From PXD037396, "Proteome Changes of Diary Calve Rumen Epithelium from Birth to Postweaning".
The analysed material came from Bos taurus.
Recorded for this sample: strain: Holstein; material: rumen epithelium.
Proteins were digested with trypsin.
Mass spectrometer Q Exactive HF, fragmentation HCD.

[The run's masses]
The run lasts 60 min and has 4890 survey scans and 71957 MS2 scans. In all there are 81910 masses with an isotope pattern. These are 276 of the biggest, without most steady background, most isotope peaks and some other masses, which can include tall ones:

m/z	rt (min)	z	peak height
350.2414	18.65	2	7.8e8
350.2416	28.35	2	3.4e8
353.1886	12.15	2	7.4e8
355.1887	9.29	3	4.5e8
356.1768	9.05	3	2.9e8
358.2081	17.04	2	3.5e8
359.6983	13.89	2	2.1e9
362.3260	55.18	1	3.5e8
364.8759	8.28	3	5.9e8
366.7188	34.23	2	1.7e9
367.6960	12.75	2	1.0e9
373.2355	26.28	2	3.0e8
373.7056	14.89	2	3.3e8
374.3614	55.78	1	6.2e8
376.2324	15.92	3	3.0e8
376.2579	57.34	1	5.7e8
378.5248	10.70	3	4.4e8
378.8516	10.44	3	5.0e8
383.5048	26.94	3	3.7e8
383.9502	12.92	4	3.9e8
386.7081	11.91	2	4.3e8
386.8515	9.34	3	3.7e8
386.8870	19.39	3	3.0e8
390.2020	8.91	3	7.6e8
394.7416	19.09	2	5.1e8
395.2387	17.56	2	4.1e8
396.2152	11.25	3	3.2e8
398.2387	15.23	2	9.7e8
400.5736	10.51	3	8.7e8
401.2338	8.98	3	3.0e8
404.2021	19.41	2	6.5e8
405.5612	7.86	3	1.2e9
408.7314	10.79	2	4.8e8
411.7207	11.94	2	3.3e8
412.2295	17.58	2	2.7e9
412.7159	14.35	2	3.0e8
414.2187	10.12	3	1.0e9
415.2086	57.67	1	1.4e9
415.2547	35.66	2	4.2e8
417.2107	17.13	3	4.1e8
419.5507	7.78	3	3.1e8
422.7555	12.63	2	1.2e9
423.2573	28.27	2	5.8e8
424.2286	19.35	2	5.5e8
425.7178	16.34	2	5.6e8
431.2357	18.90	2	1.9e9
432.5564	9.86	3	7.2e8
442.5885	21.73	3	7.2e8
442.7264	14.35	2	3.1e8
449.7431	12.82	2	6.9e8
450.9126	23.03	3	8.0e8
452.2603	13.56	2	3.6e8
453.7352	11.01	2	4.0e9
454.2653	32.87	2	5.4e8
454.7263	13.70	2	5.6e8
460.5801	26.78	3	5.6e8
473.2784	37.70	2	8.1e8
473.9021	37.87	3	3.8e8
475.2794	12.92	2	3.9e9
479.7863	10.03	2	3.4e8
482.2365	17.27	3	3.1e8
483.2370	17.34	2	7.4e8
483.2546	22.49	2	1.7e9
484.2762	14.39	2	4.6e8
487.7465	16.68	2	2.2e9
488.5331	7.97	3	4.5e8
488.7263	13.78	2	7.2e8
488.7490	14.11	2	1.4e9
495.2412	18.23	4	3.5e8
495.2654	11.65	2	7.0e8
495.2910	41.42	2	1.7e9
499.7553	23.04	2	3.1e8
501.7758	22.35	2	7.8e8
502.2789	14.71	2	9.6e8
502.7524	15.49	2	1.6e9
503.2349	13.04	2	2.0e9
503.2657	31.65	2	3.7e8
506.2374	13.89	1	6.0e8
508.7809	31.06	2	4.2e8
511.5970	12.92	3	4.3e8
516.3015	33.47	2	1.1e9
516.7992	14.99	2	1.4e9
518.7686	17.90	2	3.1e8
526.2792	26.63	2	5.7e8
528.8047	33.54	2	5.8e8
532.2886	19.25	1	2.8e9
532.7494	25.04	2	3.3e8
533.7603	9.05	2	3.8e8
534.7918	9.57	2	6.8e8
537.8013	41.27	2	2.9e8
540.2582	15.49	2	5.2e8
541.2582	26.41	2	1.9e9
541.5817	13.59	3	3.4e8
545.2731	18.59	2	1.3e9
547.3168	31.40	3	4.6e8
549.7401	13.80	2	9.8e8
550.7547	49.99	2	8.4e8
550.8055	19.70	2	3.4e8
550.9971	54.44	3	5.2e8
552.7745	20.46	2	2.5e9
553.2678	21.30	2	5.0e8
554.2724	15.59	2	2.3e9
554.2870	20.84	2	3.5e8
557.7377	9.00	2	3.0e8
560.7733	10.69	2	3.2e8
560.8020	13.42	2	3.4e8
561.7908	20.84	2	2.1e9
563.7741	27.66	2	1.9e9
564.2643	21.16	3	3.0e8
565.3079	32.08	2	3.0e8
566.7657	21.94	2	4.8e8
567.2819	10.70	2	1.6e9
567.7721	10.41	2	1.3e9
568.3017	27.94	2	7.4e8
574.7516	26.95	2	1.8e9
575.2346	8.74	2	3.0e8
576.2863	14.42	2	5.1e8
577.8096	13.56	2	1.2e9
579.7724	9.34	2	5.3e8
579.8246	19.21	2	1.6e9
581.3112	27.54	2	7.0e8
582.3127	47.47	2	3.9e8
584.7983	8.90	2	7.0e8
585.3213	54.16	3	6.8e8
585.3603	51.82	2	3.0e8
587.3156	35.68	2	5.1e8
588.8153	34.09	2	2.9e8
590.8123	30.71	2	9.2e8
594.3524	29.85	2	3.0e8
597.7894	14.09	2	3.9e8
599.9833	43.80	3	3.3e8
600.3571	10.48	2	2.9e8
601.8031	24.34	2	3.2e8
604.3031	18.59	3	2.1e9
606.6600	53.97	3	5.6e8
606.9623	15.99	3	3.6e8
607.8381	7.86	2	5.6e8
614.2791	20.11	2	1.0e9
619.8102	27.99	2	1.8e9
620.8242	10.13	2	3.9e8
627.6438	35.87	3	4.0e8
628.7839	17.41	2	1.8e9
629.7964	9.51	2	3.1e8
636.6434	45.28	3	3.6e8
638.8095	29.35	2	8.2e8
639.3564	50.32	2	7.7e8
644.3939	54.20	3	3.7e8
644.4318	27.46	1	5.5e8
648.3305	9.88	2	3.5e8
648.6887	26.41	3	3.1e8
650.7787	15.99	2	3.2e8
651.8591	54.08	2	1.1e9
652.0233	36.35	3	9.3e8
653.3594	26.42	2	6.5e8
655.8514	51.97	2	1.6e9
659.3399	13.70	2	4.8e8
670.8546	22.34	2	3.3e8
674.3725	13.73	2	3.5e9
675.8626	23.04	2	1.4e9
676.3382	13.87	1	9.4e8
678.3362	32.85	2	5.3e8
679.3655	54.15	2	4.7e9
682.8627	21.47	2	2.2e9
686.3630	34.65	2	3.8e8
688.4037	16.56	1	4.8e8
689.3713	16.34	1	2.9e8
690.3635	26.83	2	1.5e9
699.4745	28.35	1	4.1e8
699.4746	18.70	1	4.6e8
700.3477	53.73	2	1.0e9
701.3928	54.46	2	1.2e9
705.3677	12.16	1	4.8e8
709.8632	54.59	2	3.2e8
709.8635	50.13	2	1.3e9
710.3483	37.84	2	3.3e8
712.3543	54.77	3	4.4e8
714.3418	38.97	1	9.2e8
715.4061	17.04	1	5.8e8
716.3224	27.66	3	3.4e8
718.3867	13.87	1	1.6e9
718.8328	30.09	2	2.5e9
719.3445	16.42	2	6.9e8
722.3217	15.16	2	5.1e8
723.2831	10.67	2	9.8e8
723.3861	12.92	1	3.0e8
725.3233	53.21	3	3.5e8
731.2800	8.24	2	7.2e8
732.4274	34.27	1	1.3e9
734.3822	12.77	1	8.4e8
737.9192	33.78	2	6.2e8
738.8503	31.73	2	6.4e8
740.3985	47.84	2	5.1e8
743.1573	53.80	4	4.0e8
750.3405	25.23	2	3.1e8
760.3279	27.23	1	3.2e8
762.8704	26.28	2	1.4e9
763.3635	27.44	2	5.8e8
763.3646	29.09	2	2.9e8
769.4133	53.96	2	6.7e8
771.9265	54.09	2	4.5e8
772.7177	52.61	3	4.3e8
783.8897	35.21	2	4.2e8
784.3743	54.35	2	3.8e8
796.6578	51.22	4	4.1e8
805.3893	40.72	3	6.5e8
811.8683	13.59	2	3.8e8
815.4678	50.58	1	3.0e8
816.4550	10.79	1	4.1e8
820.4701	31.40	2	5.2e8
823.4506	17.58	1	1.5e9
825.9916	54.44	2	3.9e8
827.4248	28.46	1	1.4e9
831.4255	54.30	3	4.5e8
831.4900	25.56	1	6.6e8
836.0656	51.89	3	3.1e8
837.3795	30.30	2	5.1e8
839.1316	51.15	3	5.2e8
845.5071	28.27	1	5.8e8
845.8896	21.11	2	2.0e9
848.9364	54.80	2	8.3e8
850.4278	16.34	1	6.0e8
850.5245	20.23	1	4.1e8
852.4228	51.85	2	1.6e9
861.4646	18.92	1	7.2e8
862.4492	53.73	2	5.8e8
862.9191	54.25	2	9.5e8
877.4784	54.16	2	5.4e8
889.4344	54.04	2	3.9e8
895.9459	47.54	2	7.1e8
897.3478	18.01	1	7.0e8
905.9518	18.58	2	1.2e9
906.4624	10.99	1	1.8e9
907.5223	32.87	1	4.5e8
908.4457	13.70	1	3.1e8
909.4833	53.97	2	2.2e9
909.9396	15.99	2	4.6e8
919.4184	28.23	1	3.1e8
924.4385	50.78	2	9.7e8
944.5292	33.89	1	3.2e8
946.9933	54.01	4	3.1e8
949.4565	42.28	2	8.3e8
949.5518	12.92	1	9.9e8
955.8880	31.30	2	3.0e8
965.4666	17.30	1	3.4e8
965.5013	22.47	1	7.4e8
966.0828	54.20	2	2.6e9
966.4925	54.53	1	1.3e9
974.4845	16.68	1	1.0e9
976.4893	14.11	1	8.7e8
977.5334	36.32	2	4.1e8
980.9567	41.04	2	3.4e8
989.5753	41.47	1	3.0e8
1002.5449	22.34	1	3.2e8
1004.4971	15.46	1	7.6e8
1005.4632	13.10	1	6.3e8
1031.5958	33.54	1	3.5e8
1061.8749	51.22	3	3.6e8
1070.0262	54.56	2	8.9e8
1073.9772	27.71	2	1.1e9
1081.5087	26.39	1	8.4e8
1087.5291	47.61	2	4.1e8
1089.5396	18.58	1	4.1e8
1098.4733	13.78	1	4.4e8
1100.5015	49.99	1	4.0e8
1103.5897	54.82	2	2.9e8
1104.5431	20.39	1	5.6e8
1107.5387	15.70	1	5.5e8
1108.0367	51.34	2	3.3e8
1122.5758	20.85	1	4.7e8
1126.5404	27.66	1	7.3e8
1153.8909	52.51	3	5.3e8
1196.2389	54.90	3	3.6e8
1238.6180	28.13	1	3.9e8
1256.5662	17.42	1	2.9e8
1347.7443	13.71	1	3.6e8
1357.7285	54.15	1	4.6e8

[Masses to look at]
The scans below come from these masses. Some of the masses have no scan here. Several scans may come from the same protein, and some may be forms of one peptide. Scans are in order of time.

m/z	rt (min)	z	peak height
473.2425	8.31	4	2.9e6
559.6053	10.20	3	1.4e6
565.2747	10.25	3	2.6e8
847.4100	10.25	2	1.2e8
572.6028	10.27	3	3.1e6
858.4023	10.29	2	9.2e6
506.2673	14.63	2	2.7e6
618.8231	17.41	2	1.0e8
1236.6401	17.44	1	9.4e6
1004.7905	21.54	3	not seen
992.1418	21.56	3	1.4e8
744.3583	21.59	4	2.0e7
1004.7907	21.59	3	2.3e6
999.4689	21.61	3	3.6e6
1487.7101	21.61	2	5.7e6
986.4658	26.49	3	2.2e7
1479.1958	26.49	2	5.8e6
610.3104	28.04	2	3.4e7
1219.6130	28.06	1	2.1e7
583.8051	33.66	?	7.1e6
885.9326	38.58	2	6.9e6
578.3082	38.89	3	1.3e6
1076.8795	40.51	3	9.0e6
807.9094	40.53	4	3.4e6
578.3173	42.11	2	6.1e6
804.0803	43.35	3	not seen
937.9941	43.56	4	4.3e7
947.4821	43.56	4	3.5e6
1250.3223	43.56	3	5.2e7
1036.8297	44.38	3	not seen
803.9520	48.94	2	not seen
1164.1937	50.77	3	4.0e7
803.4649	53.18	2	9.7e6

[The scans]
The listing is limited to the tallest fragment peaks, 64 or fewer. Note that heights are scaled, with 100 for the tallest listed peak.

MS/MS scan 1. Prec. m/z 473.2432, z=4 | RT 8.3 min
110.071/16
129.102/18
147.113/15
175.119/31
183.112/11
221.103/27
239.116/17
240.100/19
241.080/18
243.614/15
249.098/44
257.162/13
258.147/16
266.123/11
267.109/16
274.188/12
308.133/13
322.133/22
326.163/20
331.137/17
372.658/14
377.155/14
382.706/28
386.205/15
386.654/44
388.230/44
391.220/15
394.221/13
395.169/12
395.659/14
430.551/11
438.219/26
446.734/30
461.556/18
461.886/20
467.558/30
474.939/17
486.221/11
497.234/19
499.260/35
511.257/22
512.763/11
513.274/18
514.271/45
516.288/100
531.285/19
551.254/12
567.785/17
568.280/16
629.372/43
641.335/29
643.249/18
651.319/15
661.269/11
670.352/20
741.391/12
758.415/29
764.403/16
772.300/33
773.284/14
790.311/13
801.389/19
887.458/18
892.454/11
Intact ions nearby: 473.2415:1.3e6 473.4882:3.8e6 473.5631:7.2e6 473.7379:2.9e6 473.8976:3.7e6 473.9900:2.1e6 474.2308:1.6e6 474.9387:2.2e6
Candidates: no reliable match

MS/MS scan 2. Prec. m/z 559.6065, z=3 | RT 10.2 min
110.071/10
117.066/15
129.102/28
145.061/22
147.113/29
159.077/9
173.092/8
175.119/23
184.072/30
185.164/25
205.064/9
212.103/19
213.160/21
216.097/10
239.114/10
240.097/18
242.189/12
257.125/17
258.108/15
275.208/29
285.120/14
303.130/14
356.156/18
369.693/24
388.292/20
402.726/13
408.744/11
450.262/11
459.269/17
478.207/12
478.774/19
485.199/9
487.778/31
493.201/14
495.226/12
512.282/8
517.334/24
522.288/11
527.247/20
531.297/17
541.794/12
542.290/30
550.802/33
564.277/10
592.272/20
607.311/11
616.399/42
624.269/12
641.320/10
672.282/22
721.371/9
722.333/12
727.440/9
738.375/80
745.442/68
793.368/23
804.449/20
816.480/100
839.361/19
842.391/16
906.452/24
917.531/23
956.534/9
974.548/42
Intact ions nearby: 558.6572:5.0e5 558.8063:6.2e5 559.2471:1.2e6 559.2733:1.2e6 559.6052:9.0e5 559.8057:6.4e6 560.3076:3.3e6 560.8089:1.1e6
Candidates:
* [-17.0265]-QQQQESQVPEEHVK	fairly confident
Ion assignments:
y1: 147.11
y4: 512.28
y5: 641.32
y6: 738.38
y6(2+): 369.69
b2: 240.10
y1-18: 129.10
b4-18: 478.21
a2: 212.10
imm H: 110.07

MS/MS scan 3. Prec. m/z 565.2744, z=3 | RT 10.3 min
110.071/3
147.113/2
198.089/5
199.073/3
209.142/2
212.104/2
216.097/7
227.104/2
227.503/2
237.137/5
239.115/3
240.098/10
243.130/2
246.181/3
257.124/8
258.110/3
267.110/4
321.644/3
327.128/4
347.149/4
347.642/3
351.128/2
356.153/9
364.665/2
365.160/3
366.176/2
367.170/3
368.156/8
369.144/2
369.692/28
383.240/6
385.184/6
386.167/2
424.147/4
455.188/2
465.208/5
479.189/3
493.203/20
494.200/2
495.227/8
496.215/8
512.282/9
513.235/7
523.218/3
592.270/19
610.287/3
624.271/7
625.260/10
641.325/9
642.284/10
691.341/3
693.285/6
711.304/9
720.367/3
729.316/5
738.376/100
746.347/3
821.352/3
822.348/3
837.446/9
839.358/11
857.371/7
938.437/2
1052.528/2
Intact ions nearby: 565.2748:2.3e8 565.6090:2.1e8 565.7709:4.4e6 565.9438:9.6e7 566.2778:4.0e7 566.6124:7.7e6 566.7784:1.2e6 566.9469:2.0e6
Relative to scan 2, the neutral mass is about 17.00 Da heavier. The peaks in common include that scan's y1, y4, y5, y6 and y6(2+).
Candidates:
* QQQQESQVPEEHVK	confident
Ion assignments:
y1: 147.11
y2: 246.18
y3: 383.24
y4: 512.28
y5: 641.33
y6: 738.38
y6(2+): 369.69
y7: 837.45
y9: 1052.53
b2: 257.12
b3: 385.18
b5: 642.28
b6: 729.32
b7: 857.37
y6-18: 720.37
b2-18: 239.12
b2-17: 240.10
b3-18: 367.17
b3-17: 368.16
b4-18: 495.23
b4-17: 496.22
b5-18: 624.27
b5-17: 625.26
b6-18: 711.30
b7-18: 839.36
b8-18: 938.44
internal-SQ-18: 198.09
internal-SQ: 216.10
internal-PE: 227.10
internal-QE: 258.11
internal-EH: 267.11
internal-EHV: 366.18
internal-QQE: 386.17
internal-PEEH: 493.20
internal-PEEHV: 592.27
imm H: 110.07

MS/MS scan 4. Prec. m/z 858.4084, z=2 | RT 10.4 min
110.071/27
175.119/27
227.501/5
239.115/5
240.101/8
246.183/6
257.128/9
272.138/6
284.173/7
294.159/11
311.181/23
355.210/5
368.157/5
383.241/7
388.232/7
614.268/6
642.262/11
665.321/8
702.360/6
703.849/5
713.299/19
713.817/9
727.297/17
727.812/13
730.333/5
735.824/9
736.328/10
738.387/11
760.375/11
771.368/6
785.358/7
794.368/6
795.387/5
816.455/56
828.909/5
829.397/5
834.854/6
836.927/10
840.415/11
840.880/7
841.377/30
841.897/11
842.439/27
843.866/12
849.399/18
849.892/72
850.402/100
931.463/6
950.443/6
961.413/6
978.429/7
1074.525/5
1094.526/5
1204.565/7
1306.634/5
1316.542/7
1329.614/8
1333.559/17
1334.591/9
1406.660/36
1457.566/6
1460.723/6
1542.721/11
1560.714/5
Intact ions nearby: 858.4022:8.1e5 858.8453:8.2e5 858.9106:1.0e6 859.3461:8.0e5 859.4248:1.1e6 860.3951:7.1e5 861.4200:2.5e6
Against scan 3, the neutral mass is about 22.00 Da heavier. Recurring here: that scan's b2, y2 and y3. Moved by the same mass: that scan's y6 to 760.38, y9 to 1074.53.
Candidates:
* QQQQESQVPEEHVK plus a sodium ion in place of a proton (+21.982 Da), site not determined	fairly confident
Ion assignments:
y2: 246.18
y3: 383.24
y6: 760.38
y9: 1074.53
y12(2+): 730.33
y13(2+): 794.37
b2: 257.13
b11: 1333.56
b12(2+): 735.82
b13(2+): 785.36
b2-18: 239.12
b2-17: 240.10
b3-17: 368.16
b11-17: 1316.54
b12-17(2+): 727.30
precursor-18(2+): 849.40
precursor-17(2+): 849.89
imm H: 110.07
b12(2+) M+1: 736.33

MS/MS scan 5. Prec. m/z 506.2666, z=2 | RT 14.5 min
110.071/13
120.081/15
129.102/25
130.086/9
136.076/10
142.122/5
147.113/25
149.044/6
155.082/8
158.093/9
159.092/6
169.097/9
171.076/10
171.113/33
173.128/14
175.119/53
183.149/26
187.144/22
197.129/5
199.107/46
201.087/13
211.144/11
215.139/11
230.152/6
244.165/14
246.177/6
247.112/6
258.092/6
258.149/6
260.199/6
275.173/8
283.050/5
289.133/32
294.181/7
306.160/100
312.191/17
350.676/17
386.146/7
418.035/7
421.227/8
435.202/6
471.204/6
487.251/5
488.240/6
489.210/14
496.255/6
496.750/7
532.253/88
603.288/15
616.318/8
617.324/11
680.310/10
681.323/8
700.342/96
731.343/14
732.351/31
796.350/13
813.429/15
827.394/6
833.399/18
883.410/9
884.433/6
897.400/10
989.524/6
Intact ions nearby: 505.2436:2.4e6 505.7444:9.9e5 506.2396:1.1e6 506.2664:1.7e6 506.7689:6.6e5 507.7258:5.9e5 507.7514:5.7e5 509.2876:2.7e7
Candidates:
* TPLPAPC[+57.0215]QK	confident
Ion assignments:
y1: 147.11
y2: 275.17
y3: 435.20
y4: 532.25
y5: 603.29
y6: 700.34
y6(2+): 350.68
y7: 813.43
b2: 199.11
b3: 312.19
y1-18: 129.10
y1-17: 130.09
b3-18: 294.18
a2: 171.11

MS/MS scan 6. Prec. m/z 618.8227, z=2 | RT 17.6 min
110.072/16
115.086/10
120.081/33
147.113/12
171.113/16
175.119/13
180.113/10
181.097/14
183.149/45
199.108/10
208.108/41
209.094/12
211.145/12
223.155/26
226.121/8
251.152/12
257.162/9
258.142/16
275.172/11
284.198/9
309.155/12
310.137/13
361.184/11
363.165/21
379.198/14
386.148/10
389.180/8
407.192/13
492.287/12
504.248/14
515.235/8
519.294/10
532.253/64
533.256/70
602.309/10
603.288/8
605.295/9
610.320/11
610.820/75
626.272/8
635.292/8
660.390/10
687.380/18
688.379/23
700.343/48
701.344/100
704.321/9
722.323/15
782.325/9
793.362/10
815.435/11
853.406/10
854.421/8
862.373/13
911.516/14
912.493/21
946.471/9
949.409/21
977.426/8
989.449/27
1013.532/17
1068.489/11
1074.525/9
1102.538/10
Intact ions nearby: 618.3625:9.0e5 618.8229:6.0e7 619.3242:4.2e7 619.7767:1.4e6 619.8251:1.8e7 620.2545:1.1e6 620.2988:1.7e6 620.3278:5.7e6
Against scan 5, this peptide measures about 225.11 Da heavier. Recurring here: that scan's y1, y2, y4, y5 and y6.
Candidates:
* QPTPLPAPC[+57.0215]QK	confident
Ion assignments:
y1: 147.11
y2: 275.17
y4: 532.25
y5: 603.29
y6: 700.34
b2: 226.12
y2-18: 257.16
y2-17: 258.14
y4-17: 515.24
b2-18: 208.11
b2-17: 209.09
b3-18: 309.16
b3-17: 310.14
b4-17: 407.19
b5-18: 519.29
b7-18: 687.38
b7-17: 688.38
precursor-17(2+): 610.32
internal-PC[+57.0215]Q: 386.15

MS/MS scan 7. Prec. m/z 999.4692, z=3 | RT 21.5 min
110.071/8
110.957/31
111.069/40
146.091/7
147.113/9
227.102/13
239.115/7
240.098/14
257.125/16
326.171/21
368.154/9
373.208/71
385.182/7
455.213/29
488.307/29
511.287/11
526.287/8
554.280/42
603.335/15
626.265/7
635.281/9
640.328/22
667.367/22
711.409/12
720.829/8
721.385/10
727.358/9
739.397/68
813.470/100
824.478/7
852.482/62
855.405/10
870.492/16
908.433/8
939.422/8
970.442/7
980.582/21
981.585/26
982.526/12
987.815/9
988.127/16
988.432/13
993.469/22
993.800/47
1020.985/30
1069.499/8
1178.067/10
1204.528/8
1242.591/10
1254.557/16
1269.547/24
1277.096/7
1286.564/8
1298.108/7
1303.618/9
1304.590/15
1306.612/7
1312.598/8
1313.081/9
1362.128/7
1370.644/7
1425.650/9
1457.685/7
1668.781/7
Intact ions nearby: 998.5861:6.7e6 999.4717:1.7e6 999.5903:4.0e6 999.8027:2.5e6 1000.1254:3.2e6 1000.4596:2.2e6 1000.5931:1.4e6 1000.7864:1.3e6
Candidates:
* QQQQESQVPEVHVEQQQQESQVPEK with a sodium ion in place of a proton (+21.982 Da) (unlocalised)	tentative
Ion assignments:
y1: 147.11
y3: 373.21
y12: 1457.69
y17(2+): 1020.99
y20(2+): 1178.07
y21(2+): 1242.59
y22(2+): 1306.61
y23(2+): 1370.64
b2: 257.13
b3: 385.18
b10: 1204.53
b12(2+): 720.83
b14: 1668.78
b22(2+): 1312.60
b24(2+): 1425.65
y22-17(2+): 1298.11
y23-17(2+): 1362.13
b2-18: 239.12
b2-17: 240.10
b3-17: 368.15
b8-17: 939.42
b11-17: 1286.56
b21-17(2+): 1254.56
precursor-18(3+): 993.47
precursor-17(3+): 993.80
internal-VPE: 326.17
imm H: 110.07

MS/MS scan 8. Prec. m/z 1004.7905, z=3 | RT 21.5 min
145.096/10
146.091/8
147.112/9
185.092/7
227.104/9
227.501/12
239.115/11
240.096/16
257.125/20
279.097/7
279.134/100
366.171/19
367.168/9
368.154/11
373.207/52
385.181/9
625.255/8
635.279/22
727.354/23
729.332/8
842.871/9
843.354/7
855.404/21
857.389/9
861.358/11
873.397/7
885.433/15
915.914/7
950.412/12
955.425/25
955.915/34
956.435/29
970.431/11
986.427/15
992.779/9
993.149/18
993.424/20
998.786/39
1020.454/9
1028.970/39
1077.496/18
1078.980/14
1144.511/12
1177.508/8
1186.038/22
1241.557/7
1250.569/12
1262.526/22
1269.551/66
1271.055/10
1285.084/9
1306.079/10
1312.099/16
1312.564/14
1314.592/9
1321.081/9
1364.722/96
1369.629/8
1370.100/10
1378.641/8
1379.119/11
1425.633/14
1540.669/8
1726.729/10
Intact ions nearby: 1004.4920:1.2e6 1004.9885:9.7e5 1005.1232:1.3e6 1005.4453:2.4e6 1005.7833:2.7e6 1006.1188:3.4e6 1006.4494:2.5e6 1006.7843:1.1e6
Candidates:
* QQQQESQVPEVHVEQQQQESQVPEK + a calcium ion in place of two protons (+37.947 Da) (site open)	tentative
Ion assignments:
y1: 147.11
y3: 373.21
y17(2+): 1028.97
y20(2+): 1186.04
y21(2+): 1250.57
y22(2+): 1314.59
y23(2+): 1378.64
b2: 257.13
b3: 385.18
b7: 857.39
b8: 956.44
b14(2+): 842.87
b21(2+): 1271.06
y17-17(2+): 1020.45
y21-18(2+): 1241.56
y22-17(2+): 1306.08
y23-18(2+): 1369.63
y23-17(2+): 1370.10
b2-18: 239.12
b2-17: 240.10
b3-18: 367.17
b3-17: 368.15
b5-17: 625.26
b21-17(2+): 1262.53
precursor-18(3+): 998.79

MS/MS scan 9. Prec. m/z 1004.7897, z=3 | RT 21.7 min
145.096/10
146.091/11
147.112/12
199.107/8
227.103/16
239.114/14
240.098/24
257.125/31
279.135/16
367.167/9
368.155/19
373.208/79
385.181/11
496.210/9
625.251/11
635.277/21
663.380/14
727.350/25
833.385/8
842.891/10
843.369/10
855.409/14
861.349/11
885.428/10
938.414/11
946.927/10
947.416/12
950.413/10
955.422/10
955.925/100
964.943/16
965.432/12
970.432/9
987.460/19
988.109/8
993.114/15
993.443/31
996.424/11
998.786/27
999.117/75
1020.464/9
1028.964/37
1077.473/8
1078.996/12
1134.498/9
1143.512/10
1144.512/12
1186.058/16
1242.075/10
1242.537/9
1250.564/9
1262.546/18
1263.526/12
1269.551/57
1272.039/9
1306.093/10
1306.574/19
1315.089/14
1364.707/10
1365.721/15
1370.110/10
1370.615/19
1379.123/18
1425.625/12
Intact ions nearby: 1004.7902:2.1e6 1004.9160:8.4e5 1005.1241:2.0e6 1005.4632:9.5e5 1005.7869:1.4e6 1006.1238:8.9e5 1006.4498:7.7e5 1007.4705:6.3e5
Candidates:
* QQQQESQVPEVHVEQQQQESQVPEK plus a calcium ion in place of two protons (+37.947 Da), site not determined	tentative
Ion assignments:
y1: 147.11
y3: 373.21
y17(2+): 1028.96
y20(2+): 1186.06
y21(2+): 1250.56
b2: 257.13
b3: 385.18
y17-17(2+): 1020.46
y21-17(2+): 1242.08
y22-17(2+): 1306.09
y23-17(2+): 1370.11
b2-18: 239.11
b2-17: 240.10
b3-18: 367.17
b3-17: 368.16
b4-17: 496.21
b5-17: 625.25
b8-18: 938.41
b21-17(2+): 1262.55
precursor-18(3+): 998.79
precursor-17(3+): 999.12
y23-17(2+) M+1: 1370.62

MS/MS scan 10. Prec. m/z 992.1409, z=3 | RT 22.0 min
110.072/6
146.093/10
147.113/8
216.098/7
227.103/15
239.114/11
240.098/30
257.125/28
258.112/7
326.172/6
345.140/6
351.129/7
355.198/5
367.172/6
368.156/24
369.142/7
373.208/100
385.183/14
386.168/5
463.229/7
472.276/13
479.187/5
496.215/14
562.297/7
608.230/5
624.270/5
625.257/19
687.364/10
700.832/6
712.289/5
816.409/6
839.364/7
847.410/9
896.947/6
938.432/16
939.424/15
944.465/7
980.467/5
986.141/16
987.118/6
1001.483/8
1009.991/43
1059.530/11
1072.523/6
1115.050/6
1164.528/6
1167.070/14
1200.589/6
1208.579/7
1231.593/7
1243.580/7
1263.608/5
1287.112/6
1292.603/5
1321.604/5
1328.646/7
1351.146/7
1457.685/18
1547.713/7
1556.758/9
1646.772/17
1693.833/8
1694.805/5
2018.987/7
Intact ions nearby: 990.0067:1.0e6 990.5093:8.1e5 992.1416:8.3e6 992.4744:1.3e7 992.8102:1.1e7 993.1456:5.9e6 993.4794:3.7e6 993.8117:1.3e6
Candidates:
* QQQQESQVPEVHVEQQQQESQVPEK	confident
Ion assignments:
y1: 147.11
y3: 373.21
y4: 472.28
y6: 687.36
y7: 816.41
y8: 944.47
y9: 1072.52
y10: 1200.59
y11: 1328.65
y12: 1457.69
y13: 1556.76
y14: 1693.83
y14(2+): 847.41
y15(2+): 896.95
y17: 2018.99
y17(2+): 1009.99
y18(2+): 1059.53
y20(2+): 1167.07
y21(2+): 1231.59
b2: 257.13
b3: 385.18
b14: 1646.77
y3-18: 355.20
y17-17(2+): 1001.48
y19-17(2+): 1115.05
y22-17(2+): 1287.11
y23-17(2+): 1351.15
b2-18: 239.11
b2-17: 240.10
b3-18: 367.17
b3-17: 368.16
b4-17: 496.22
b5-18: 624.27
b5-17: 625.26
b6-17: 712.29
b7-18: 839.36
b8-18: 938.43
b8-17: 939.42
b10-18: 1164.53
b11-18: 1263.61
b12-18(2+): 700.83
b22-18(2+): 1292.60
precursor-18(3+): 986.14
internal-SQ: 216.10
internal-PE: 227.10
internal-VPE: 326.17
internal-QES: 345.14
internal-QQE: 386.17
internal-PEVH: 463.23
internal-PEVHV: 562.30
imm H: 110.07

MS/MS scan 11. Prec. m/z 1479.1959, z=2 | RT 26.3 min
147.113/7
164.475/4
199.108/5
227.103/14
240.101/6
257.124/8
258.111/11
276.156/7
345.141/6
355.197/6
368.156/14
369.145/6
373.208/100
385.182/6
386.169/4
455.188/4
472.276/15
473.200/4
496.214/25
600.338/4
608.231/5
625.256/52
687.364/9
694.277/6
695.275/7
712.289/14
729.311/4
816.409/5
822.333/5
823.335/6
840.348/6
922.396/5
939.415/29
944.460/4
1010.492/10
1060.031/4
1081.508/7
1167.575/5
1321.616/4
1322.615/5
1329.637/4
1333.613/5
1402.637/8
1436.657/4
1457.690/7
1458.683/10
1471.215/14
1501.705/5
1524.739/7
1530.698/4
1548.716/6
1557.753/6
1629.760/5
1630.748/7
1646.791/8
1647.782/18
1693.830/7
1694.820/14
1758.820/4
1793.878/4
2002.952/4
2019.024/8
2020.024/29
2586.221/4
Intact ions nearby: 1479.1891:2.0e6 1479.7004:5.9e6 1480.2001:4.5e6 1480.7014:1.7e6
Relative to scan 10, the neutral mass is about 17.02 Da lighter. The peaks in common include scan 10's y1, y3, y4, y6, y7, y8, y12 and y14. Shifted by that mass: scan 10's b2 to 240.10, b3 to 368.16, b14 to 1629.76.
Candidates:
* [-17.0265]-QQQQESQVPEVHVEQQQQESQVPEK	confident
Ion assignments:
y1: 147.11
y2: 276.16
y3: 373.21
y4: 472.28
y5: 600.34
y6: 687.36
y7: 816.41
y8: 944.46
y12: 1457.69
y14: 1693.83
b2: 240.10
b3: 368.16
b4: 496.21
b5: 625.26
b6: 712.29
b7: 840.35
b8: 939.42
b14: 1629.76
y3-18: 355.20
b5-17: 608.23
b6-18: 694.28
b7-18: 822.33
b8-17: 922.40
internal-PE-28: 199.11
internal-PE: 227.10
internal-QQ: 257.12
internal-QES: 345.14
internal-QQQ: 385.18
internal-QQE: 386.17
internal-QQES: 473.20
y12 M+1: 1458.68

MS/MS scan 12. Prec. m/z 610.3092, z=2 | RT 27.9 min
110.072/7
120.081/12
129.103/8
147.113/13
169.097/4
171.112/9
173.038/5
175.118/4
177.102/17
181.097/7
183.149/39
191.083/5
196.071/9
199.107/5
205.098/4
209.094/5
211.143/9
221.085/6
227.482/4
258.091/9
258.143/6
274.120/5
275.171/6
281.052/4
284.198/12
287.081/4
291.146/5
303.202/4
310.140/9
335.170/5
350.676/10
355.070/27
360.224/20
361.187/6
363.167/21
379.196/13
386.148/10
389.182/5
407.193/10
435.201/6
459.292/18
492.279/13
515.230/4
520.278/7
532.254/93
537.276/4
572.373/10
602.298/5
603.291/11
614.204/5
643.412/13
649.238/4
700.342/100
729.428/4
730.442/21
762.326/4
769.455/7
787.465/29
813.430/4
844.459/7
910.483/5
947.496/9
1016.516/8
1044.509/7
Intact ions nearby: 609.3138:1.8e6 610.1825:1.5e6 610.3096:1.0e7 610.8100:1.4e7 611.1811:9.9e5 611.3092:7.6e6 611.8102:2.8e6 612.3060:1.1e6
Relative to scan 6, this peptide measures about 17.03 Da lighter. The peaks in common include that scan's y1, y2, y4, y5 and y6. Shifted by that mass: scan 6's b2 to 209.09.
Candidates:
* [-17.0265]-QPTPLPAPC[+57.0215]QK	confident
Ion assignments:
y1: 147.11
y2: 275.17
y3: 435.20
y4: 532.25
y5: 603.29
y6: 700.34
y6(2+): 350.68
y7: 813.43
y8: 910.48
b2: 209.09
b3: 310.14
b4: 407.19
b5: 520.28
y1-18: 129.10
y2-17: 258.14
y4-17: 515.23
b2-18: 191.08
b4-18: 389.18
a2: 181.10
a4: 379.20
a5: 492.28
internal-PA: 169.10
internal-PT-28: 171.11
internal-PL-28: 183.15
internal-PT: 199.11
internal-PL: 211.14
internal-PC[+57.0215]: 258.09
internal-PC[+57.0215]Q: 386.15

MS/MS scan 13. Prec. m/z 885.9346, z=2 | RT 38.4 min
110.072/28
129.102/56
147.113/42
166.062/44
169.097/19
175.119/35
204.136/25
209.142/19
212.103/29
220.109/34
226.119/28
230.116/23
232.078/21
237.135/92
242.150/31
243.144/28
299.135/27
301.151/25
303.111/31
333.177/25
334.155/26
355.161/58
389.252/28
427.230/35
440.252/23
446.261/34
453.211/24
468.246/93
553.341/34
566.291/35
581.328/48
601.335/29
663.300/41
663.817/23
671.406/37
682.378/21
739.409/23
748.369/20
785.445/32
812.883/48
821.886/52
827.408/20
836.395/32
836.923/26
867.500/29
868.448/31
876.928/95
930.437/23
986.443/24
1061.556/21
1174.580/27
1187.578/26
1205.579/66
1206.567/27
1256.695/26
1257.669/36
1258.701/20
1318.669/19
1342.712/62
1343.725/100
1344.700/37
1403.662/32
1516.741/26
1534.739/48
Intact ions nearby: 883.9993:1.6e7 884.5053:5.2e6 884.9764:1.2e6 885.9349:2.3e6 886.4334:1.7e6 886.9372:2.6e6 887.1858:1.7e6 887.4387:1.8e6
Candidates:
* VHSELPGEVPLELGEK plus a calcium ion in place of two protons (+37.947 Da), site not determined	fairly confident
Ion assignments:
y1: 147.11
y3: 333.18
y4: 446.26
y7: 785.45
y11: 1205.58
y12: 1318.67
y14: 1534.74
y15(2+): 836.40
b2: 237.14
b4: 453.21
b5: 566.29
b9: 986.44
b12(2+): 663.30
b14(2+): 748.37
b15(2+): 812.88
y1-18: 129.10
y11-18: 1187.58
y14-18: 1516.74
y15-18(2+): 827.41
a2: 209.14
precursor-18(2+): 876.93
imm H: 110.07

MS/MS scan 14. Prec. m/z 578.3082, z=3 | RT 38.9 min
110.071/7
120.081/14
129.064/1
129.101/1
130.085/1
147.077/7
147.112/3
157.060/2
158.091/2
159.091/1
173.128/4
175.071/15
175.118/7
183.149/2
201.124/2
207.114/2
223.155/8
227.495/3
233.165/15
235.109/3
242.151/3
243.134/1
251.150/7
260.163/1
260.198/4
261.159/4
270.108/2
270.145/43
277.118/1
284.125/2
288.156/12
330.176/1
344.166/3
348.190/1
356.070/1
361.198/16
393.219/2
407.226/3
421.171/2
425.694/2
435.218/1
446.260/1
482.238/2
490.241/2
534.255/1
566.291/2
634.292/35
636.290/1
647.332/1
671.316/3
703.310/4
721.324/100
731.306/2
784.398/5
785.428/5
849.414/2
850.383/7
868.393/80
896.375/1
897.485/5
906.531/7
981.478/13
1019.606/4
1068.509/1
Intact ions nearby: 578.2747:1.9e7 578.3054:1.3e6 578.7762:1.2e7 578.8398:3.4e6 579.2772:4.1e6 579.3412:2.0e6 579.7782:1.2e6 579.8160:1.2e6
Compared with scan 13, this peptide measures about 37.95 Da lighter. Recurring here: that scan's b5, y1, y4 and y7.
Candidates:
* VHSELPGEVPLELGEK	fairly confident
Ion assignments:
y1: 147.11
y4: 446.26
y5(2+): 288.16
y7: 785.43
y7(2+): 393.22
b5: 566.29
b8: 849.41
y1-18: 129.10
y1-17: 130.09
imm H: 110.07

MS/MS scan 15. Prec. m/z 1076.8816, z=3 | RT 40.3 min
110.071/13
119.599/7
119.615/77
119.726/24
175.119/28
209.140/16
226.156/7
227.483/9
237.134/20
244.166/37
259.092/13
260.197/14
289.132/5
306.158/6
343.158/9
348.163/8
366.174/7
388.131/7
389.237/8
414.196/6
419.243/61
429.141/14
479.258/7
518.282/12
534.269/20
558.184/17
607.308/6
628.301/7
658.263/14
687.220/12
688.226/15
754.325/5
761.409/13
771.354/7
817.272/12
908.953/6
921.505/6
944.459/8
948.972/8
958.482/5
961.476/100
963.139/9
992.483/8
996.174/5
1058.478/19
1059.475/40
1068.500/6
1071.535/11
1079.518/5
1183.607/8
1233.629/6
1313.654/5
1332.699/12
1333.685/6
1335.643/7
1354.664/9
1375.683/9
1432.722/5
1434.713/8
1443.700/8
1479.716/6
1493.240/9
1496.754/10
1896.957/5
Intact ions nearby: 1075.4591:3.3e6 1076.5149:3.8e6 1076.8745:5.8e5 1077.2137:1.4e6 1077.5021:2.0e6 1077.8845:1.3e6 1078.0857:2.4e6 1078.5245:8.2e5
Candidates:
* HVELQQQELQVPEVHVELQQQESQVPK with a sodium ion in place of a proton (+21.982 Da) (unlocalised)	fairly confident
Ion assignments:
y2: 244.17
y9: 1071.54
y11: 1313.65
y16: 1896.96
y16(2+): 948.97
y20(2+): 1183.61
y23(2+): 1375.68
y25(2+): 1496.75
b2: 237.13
b3: 366.17
b4: 479.26
b5: 607.31
b8: 992.48
b10: 1233.63
b11: 1332.70
b15(2+): 908.95
b16(2+): 958.48
b24(2+): 1443.70
b25(2+): 1493.24
y2-18: 226.16
b3-18: 348.16
b24-18(2+): 1434.71
a2: 209.14
imm H: 110.07

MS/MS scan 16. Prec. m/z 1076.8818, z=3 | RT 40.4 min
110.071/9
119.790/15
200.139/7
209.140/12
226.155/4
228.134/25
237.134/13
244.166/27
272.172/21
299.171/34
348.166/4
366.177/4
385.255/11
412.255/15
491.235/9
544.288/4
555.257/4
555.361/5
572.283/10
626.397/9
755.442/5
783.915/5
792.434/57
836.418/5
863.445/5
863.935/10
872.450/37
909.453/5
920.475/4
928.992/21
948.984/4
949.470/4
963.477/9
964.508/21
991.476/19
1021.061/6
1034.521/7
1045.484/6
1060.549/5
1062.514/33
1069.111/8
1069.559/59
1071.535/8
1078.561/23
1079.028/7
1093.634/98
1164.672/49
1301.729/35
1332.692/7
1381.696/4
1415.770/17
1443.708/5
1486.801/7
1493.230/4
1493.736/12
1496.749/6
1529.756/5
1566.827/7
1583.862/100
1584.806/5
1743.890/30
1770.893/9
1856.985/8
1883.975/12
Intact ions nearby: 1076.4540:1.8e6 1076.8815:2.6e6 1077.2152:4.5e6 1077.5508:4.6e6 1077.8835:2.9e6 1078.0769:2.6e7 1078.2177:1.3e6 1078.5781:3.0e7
Candidates:
* HVELQQQELQVPEVHVELQQQESQVPK, carrying a sodium ion in place of a proton (+21.982 Da) at an undetermined site	tentative
Ion assignments:
y2: 244.17
y9: 1071.54
y16(2+): 948.98
y25(2+): 1496.75
b2: 237.13
b3: 366.18
b7: 863.45
b11: 1332.69
b24(2+): 1443.71
b25(2+): 1493.23
y2-18: 226.16
b3-18: 348.17
b9-18(2+): 544.29
a2: 209.14
imm H: 110.07
b25(2+) M+1: 1493.74

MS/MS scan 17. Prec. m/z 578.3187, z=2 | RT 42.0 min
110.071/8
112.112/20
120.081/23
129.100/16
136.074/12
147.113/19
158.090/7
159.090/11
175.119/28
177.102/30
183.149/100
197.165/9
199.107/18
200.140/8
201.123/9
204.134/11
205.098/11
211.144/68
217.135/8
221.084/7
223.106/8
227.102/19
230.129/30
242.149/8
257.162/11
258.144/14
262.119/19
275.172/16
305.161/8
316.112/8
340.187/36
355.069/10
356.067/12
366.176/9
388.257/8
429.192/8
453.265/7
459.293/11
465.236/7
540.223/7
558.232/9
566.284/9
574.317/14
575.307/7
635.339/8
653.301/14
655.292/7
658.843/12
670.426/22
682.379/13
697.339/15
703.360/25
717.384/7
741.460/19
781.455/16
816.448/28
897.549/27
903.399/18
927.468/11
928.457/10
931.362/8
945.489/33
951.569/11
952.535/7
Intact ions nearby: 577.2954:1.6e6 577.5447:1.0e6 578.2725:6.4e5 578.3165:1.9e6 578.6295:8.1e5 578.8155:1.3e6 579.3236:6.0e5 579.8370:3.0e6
Candidates:
* LPEIIQSEAR	tentative
* LEPIIQSEAR	doubtful
The order of two neighbouring residues is in doubt.
Ion assignments under the best match:
y1: 175.12
y6: 703.36
y7: 816.45
y8: 945.49
b2: 211.14
b3: 340.19
b4: 453.27
b7: 781.46
y1-17: 158.09
y8-18: 927.47
y8-17: 928.46
a2: 183.15

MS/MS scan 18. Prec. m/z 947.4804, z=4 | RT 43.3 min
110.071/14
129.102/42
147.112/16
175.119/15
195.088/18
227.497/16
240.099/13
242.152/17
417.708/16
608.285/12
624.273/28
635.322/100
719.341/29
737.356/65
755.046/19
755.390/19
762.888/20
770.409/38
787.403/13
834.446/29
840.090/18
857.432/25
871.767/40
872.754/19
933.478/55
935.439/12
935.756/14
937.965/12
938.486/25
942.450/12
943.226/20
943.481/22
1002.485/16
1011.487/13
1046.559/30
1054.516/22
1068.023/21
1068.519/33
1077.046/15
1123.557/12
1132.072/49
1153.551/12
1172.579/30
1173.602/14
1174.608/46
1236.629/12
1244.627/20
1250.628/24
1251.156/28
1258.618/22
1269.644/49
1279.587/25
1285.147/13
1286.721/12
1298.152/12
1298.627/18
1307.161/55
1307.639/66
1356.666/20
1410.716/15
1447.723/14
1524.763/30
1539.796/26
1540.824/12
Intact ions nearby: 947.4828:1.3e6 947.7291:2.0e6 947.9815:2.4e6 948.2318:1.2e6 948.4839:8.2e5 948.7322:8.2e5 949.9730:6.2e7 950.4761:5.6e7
Candidates: not identified

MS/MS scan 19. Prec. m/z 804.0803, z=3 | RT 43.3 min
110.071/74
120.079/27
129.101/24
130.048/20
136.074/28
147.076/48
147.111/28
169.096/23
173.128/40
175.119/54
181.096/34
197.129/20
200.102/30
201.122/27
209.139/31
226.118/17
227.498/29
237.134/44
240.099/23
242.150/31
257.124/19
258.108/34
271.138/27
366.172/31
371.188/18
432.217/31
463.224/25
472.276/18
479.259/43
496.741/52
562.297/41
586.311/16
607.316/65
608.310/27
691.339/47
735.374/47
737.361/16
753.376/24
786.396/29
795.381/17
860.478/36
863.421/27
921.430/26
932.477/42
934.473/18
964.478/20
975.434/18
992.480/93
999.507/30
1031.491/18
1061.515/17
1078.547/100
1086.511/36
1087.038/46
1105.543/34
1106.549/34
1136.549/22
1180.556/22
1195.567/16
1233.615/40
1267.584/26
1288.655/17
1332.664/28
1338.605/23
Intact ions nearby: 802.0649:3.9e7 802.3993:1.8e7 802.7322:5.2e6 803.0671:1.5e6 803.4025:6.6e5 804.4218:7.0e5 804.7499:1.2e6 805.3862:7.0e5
Compared with scan 15, the neutral mass is about 818.40 Da lighter. Shared peaks include that scan's b2, b3, b4, b5, b8 and b10. Shifted by that mass: that scan's y16 to 1078.55 (y9 here).
Candidates:
* HVELQQQELQVPEVHVELQQ	confident
Ion assignments:
y1: 147.08
y6: 753.38
y9: 1078.55
b2: 237.13
b3: 366.17
b4: 479.26
b5: 607.32
b6: 735.37
b7: 863.42
b7(2+): 432.22
b8: 992.48
b8(2+): 496.74
b9: 1105.54
b10: 1233.62
b11: 1332.66
y1-17: 130.05
y2-18: 257.12
y2-17: 258.11
y3-17: 371.19
y8-17: 964.48
y9-17: 1061.52
y11-17: 1288.66
b8-17: 975.43
b10-18(2+): 608.31
a2: 209.14
internal-VP: 197.13
internal-LQ: 242.15
internal-PEVH: 463.22
internal-PEVHV: 562.30
internal-PEVHVE: 691.34
imm H: 110.07
b9 M+1: 1106.55

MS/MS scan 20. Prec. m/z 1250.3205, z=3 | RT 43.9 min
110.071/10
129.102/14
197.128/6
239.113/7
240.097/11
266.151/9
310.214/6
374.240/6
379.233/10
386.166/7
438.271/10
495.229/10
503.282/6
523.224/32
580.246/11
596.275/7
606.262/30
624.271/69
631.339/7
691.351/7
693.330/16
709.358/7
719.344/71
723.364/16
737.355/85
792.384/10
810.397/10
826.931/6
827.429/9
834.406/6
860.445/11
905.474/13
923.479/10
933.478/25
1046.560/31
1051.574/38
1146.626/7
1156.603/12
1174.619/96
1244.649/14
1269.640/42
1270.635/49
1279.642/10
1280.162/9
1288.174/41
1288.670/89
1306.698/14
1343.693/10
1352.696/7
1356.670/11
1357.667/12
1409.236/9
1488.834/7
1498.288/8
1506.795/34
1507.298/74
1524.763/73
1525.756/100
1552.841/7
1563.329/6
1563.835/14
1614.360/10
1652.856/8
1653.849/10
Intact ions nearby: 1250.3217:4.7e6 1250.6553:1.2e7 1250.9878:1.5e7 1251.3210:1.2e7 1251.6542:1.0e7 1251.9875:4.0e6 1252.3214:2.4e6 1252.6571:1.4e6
Candidates:
* [+42.0106]-SQQHTLPVIQPPALSQESLKPASPPTNTQQEQVK	confident
Ion assignments:
y3: 374.24
y4: 503.28
y5: 631.34
y7: 860.45
y11: 1269.64
y12: 1356.67
y14: 1524.76
y15: 1652.86
y15(2+): 826.93
y24(2+): 1288.17
y28(2+): 1506.80
y29(2+): 1563.33
b3: 386.17
b4: 523.22
b5: 624.27
b6: 737.36
b7: 834.41
b8: 933.48
b9: 1046.56
b10: 1174.62
b14: 1552.84
y1-18: 129.10
y25-17(2+): 1343.69
y28-17(2+): 1498.29
b2-18: 240.10
b5-18: 606.26
b6-18: 719.34
b10-18: 1156.60
a4: 495.23
a5: 596.28
a6: 709.36
a10: 1146.63
precursor-17(3+): 1244.65
internal-PV: 197.13
internal-HT: 239.11
internal-PPA: 266.15
internal-LPV: 310.21
internal-PPAL: 379.23
internal-PVIQ: 438.27
imm H: 110.07
y15(2+) M+1: 827.43
y11 M+1: 1270.64
y24(2+) M+1: 1288.67
y12 M+1: 1357.67
y28(2+) M+1: 1507.30
y14 M+1: 1525.76
y29(2+) M+1: 1563.84
y15 M+1: 1653.85

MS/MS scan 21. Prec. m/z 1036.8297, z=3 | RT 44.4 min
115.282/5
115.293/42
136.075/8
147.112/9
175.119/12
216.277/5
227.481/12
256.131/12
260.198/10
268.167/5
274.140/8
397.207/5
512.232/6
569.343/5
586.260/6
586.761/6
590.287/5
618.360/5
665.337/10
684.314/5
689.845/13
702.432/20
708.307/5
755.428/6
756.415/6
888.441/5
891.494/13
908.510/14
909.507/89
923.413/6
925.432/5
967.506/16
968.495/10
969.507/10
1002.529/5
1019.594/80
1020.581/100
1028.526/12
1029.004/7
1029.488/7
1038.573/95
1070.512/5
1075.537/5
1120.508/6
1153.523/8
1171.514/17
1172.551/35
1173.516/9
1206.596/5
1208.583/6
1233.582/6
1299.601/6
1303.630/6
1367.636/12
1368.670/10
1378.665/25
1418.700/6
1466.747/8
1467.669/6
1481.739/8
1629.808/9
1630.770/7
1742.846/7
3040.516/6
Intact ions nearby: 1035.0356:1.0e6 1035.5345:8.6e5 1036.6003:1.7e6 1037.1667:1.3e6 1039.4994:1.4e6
Candidates:
* SSVVDDMVHSNPVLYSPGEQPDHC[+57.0215]VVIK	fairly confident
Ion assignments:
y1: 147.11
y2: 260.20
y5: 618.36
y6: 755.43
y8: 967.51
y12: 1378.67
y12(2+): 689.85
y17(2+): 969.51
b3: 274.14
b11: 1171.51
b11(2+): 586.26
b13: 1367.64
b13(2+): 684.31
y10-18: 1206.60
b3-18: 256.13
imm Y: 136.08
b11(2+) M+1: 586.76

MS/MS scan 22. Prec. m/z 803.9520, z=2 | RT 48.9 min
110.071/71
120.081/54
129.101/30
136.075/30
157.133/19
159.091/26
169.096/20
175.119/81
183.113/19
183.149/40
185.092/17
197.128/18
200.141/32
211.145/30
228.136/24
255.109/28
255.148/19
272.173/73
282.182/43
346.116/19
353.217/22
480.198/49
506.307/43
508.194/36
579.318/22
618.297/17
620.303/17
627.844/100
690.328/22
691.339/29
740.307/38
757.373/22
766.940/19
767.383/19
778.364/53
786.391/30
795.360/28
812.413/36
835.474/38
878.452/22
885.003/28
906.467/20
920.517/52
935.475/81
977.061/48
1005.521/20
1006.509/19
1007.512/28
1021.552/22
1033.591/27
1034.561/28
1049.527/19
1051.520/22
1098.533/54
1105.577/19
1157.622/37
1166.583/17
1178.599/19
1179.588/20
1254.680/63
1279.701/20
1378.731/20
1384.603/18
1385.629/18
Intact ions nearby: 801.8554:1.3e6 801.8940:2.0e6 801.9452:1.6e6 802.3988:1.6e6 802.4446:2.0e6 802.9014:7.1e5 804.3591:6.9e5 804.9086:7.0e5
Candidates:
* APLAPPGSPVVN[+0.9840]ALFR	leaning
Ion assignments:
y1: 175.12
y4: 506.31
y11: 1157.62
y11(2+): 579.32
y12: 1254.68
y12(2+): 627.84
b2: 169.10
b3: 282.18
b4: 353.22
imm F: 120.08

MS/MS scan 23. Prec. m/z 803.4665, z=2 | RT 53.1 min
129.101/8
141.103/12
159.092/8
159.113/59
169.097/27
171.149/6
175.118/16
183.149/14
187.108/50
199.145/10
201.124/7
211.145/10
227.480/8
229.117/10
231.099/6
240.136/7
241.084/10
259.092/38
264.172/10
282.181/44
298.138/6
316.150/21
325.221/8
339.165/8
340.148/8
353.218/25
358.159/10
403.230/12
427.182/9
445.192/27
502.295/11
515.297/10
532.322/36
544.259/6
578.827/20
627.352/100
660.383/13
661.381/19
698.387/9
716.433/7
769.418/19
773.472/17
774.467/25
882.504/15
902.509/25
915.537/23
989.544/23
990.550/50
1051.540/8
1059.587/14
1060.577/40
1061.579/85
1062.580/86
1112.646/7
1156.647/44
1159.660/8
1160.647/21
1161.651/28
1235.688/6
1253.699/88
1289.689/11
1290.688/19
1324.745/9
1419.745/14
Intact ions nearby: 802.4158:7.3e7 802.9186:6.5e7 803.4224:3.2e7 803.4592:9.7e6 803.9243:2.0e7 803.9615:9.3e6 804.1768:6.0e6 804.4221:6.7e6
Candidates:
* APLAPPGSPVVNALFR	fairly confident
Ion assignments:
y1: 175.12
y8: 915.54
y10: 1059.59
y11: 1156.65
y11(2+): 578.83
y12: 1253.70
y12(2+): 627.35
y13: 1324.75
b2: 169.10
b3: 282.18
b4: 353.22
y12-18: 1235.69
b3-18: 264.17
a2: 141.10
a4: 325.22
internal-PPGS: 339.17

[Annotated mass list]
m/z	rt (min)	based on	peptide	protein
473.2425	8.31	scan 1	unknown	-
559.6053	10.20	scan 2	[-17.0265]-QQQQESQVPEEHVK	IVL
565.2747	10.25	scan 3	QQQQESQVPEEHVK	IVL
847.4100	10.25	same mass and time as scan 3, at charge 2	QQQQESQVPEEHVK	IVL
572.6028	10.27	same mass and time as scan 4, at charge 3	QQQQESQVPEEHVK plus a sodium ion in place of a proton (+21.982 Da), site not determined	IVL
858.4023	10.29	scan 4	QQQQESQVPEEHVK with a sodium ion in place of a proton (+21.982 Da); the site is not settled	IVL
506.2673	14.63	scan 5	TPLPAPC[+57.0215]QK	IVL
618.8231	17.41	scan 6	QPTPLPAPC[+57.0215]QK	IVL
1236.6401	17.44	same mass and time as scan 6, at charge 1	QPTPLPAPC[+57.0215]QK	IVL
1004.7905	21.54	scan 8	QQQQESQVPEVHVEQQQQESQVPEK with a calcium ion in place of two protons (+37.947 Da); the site is not settled (only a guess)	IVL, if the peptide is right
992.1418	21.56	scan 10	QQQQESQVPEVHVEQQQQESQVPEK	IVL
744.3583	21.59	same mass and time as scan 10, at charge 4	QQQQESQVPEVHVEQQQQESQVPEK	IVL
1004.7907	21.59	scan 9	QQQQESQVPEVHVEQQQQESQVPEK with a calcium ion in place of two protons (+37.947 Da) (unlocalised) (only a guess)	IVL, if the peptide is right
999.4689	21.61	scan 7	QQQQESQVPEVHVEQQQQESQVPEK + a sodium ion in place of a proton (+21.982 Da) (site open) (only a guess)	IVL, if the peptide is right
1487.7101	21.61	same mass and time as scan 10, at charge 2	QQQQESQVPEVHVEQQQQESQVPEK	IVL
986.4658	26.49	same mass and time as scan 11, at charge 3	[-17.0265]-QQQQESQVPEVHVEQQQQESQVPEK	IVL
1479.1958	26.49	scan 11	[-17.0265]-QQQQESQVPEVHVEQQQQESQVPEK	IVL
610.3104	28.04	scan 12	[-17.0265]-QPTPLPAPC[+57.0215]QK	IVL
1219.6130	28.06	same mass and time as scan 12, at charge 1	[-17.0265]-QPTPLPAPC[+57.0215]QK	IVL
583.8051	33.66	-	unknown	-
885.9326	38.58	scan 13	VHSELPGEVPLELGEK, carrying a calcium ion in place of two protons (+37.947 Da) at an undetermined site	IVL
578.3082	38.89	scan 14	VHSELPGEVPLELGEK	IVL
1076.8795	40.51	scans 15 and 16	HVELQQQELQVPEVHVELQQQESQVPK plus a sodium ion in place of a proton (+21.982 Da), site not determined	IVL
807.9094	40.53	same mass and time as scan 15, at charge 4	HVELQQQELQVPEVHVELQQQESQVPK with a sodium ion in place of a proton (+21.982 Da); the site is not settled	IVL
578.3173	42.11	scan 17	LPEIIQSEAR (only a guess)	-
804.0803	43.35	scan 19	HVELQQQELQVPEVHVELQQ	IVL
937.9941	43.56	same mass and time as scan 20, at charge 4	[+42.0106]-SQQHTLPVIQPPALSQESLKPASPPTNTQQEQVK	IVL
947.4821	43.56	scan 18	unknown	-
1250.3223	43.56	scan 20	[+42.0106]-SQQHTLPVIQPPALSQESLKPASPPTNTQQEQVK	IVL
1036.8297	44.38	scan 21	SSVVDDMVHSNPVLYSPGEQPDHC[+57.0215]VVIK	ISYNA1
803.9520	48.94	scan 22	APLAPPGSPVVN[+0.9840]ALFR (uncertain)	ISYNA1, if the peptide is right
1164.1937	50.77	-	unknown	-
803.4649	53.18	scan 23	APLAPPGSPVVNALFR	ISYNA1

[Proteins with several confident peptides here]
- Scans 2, 3, 4, 5, 6, 10, 11, 12, 13, 14, 15, 19 and 20: 8 peptides of IVL protein (IVL, A6QNU2). These scans cover residues 2-62 and 230-295 of its 422 residues. Scans 7, 8, 9 and 16 may belong here too.
- Scans 21 and 23: 2 peptides of Inositol-3-phosphate synthase 1 (ISYNA1, Q2NL29). These scans cover residues 357-384 and 466-481 of its 557 residues. Scan 22 may belong here too.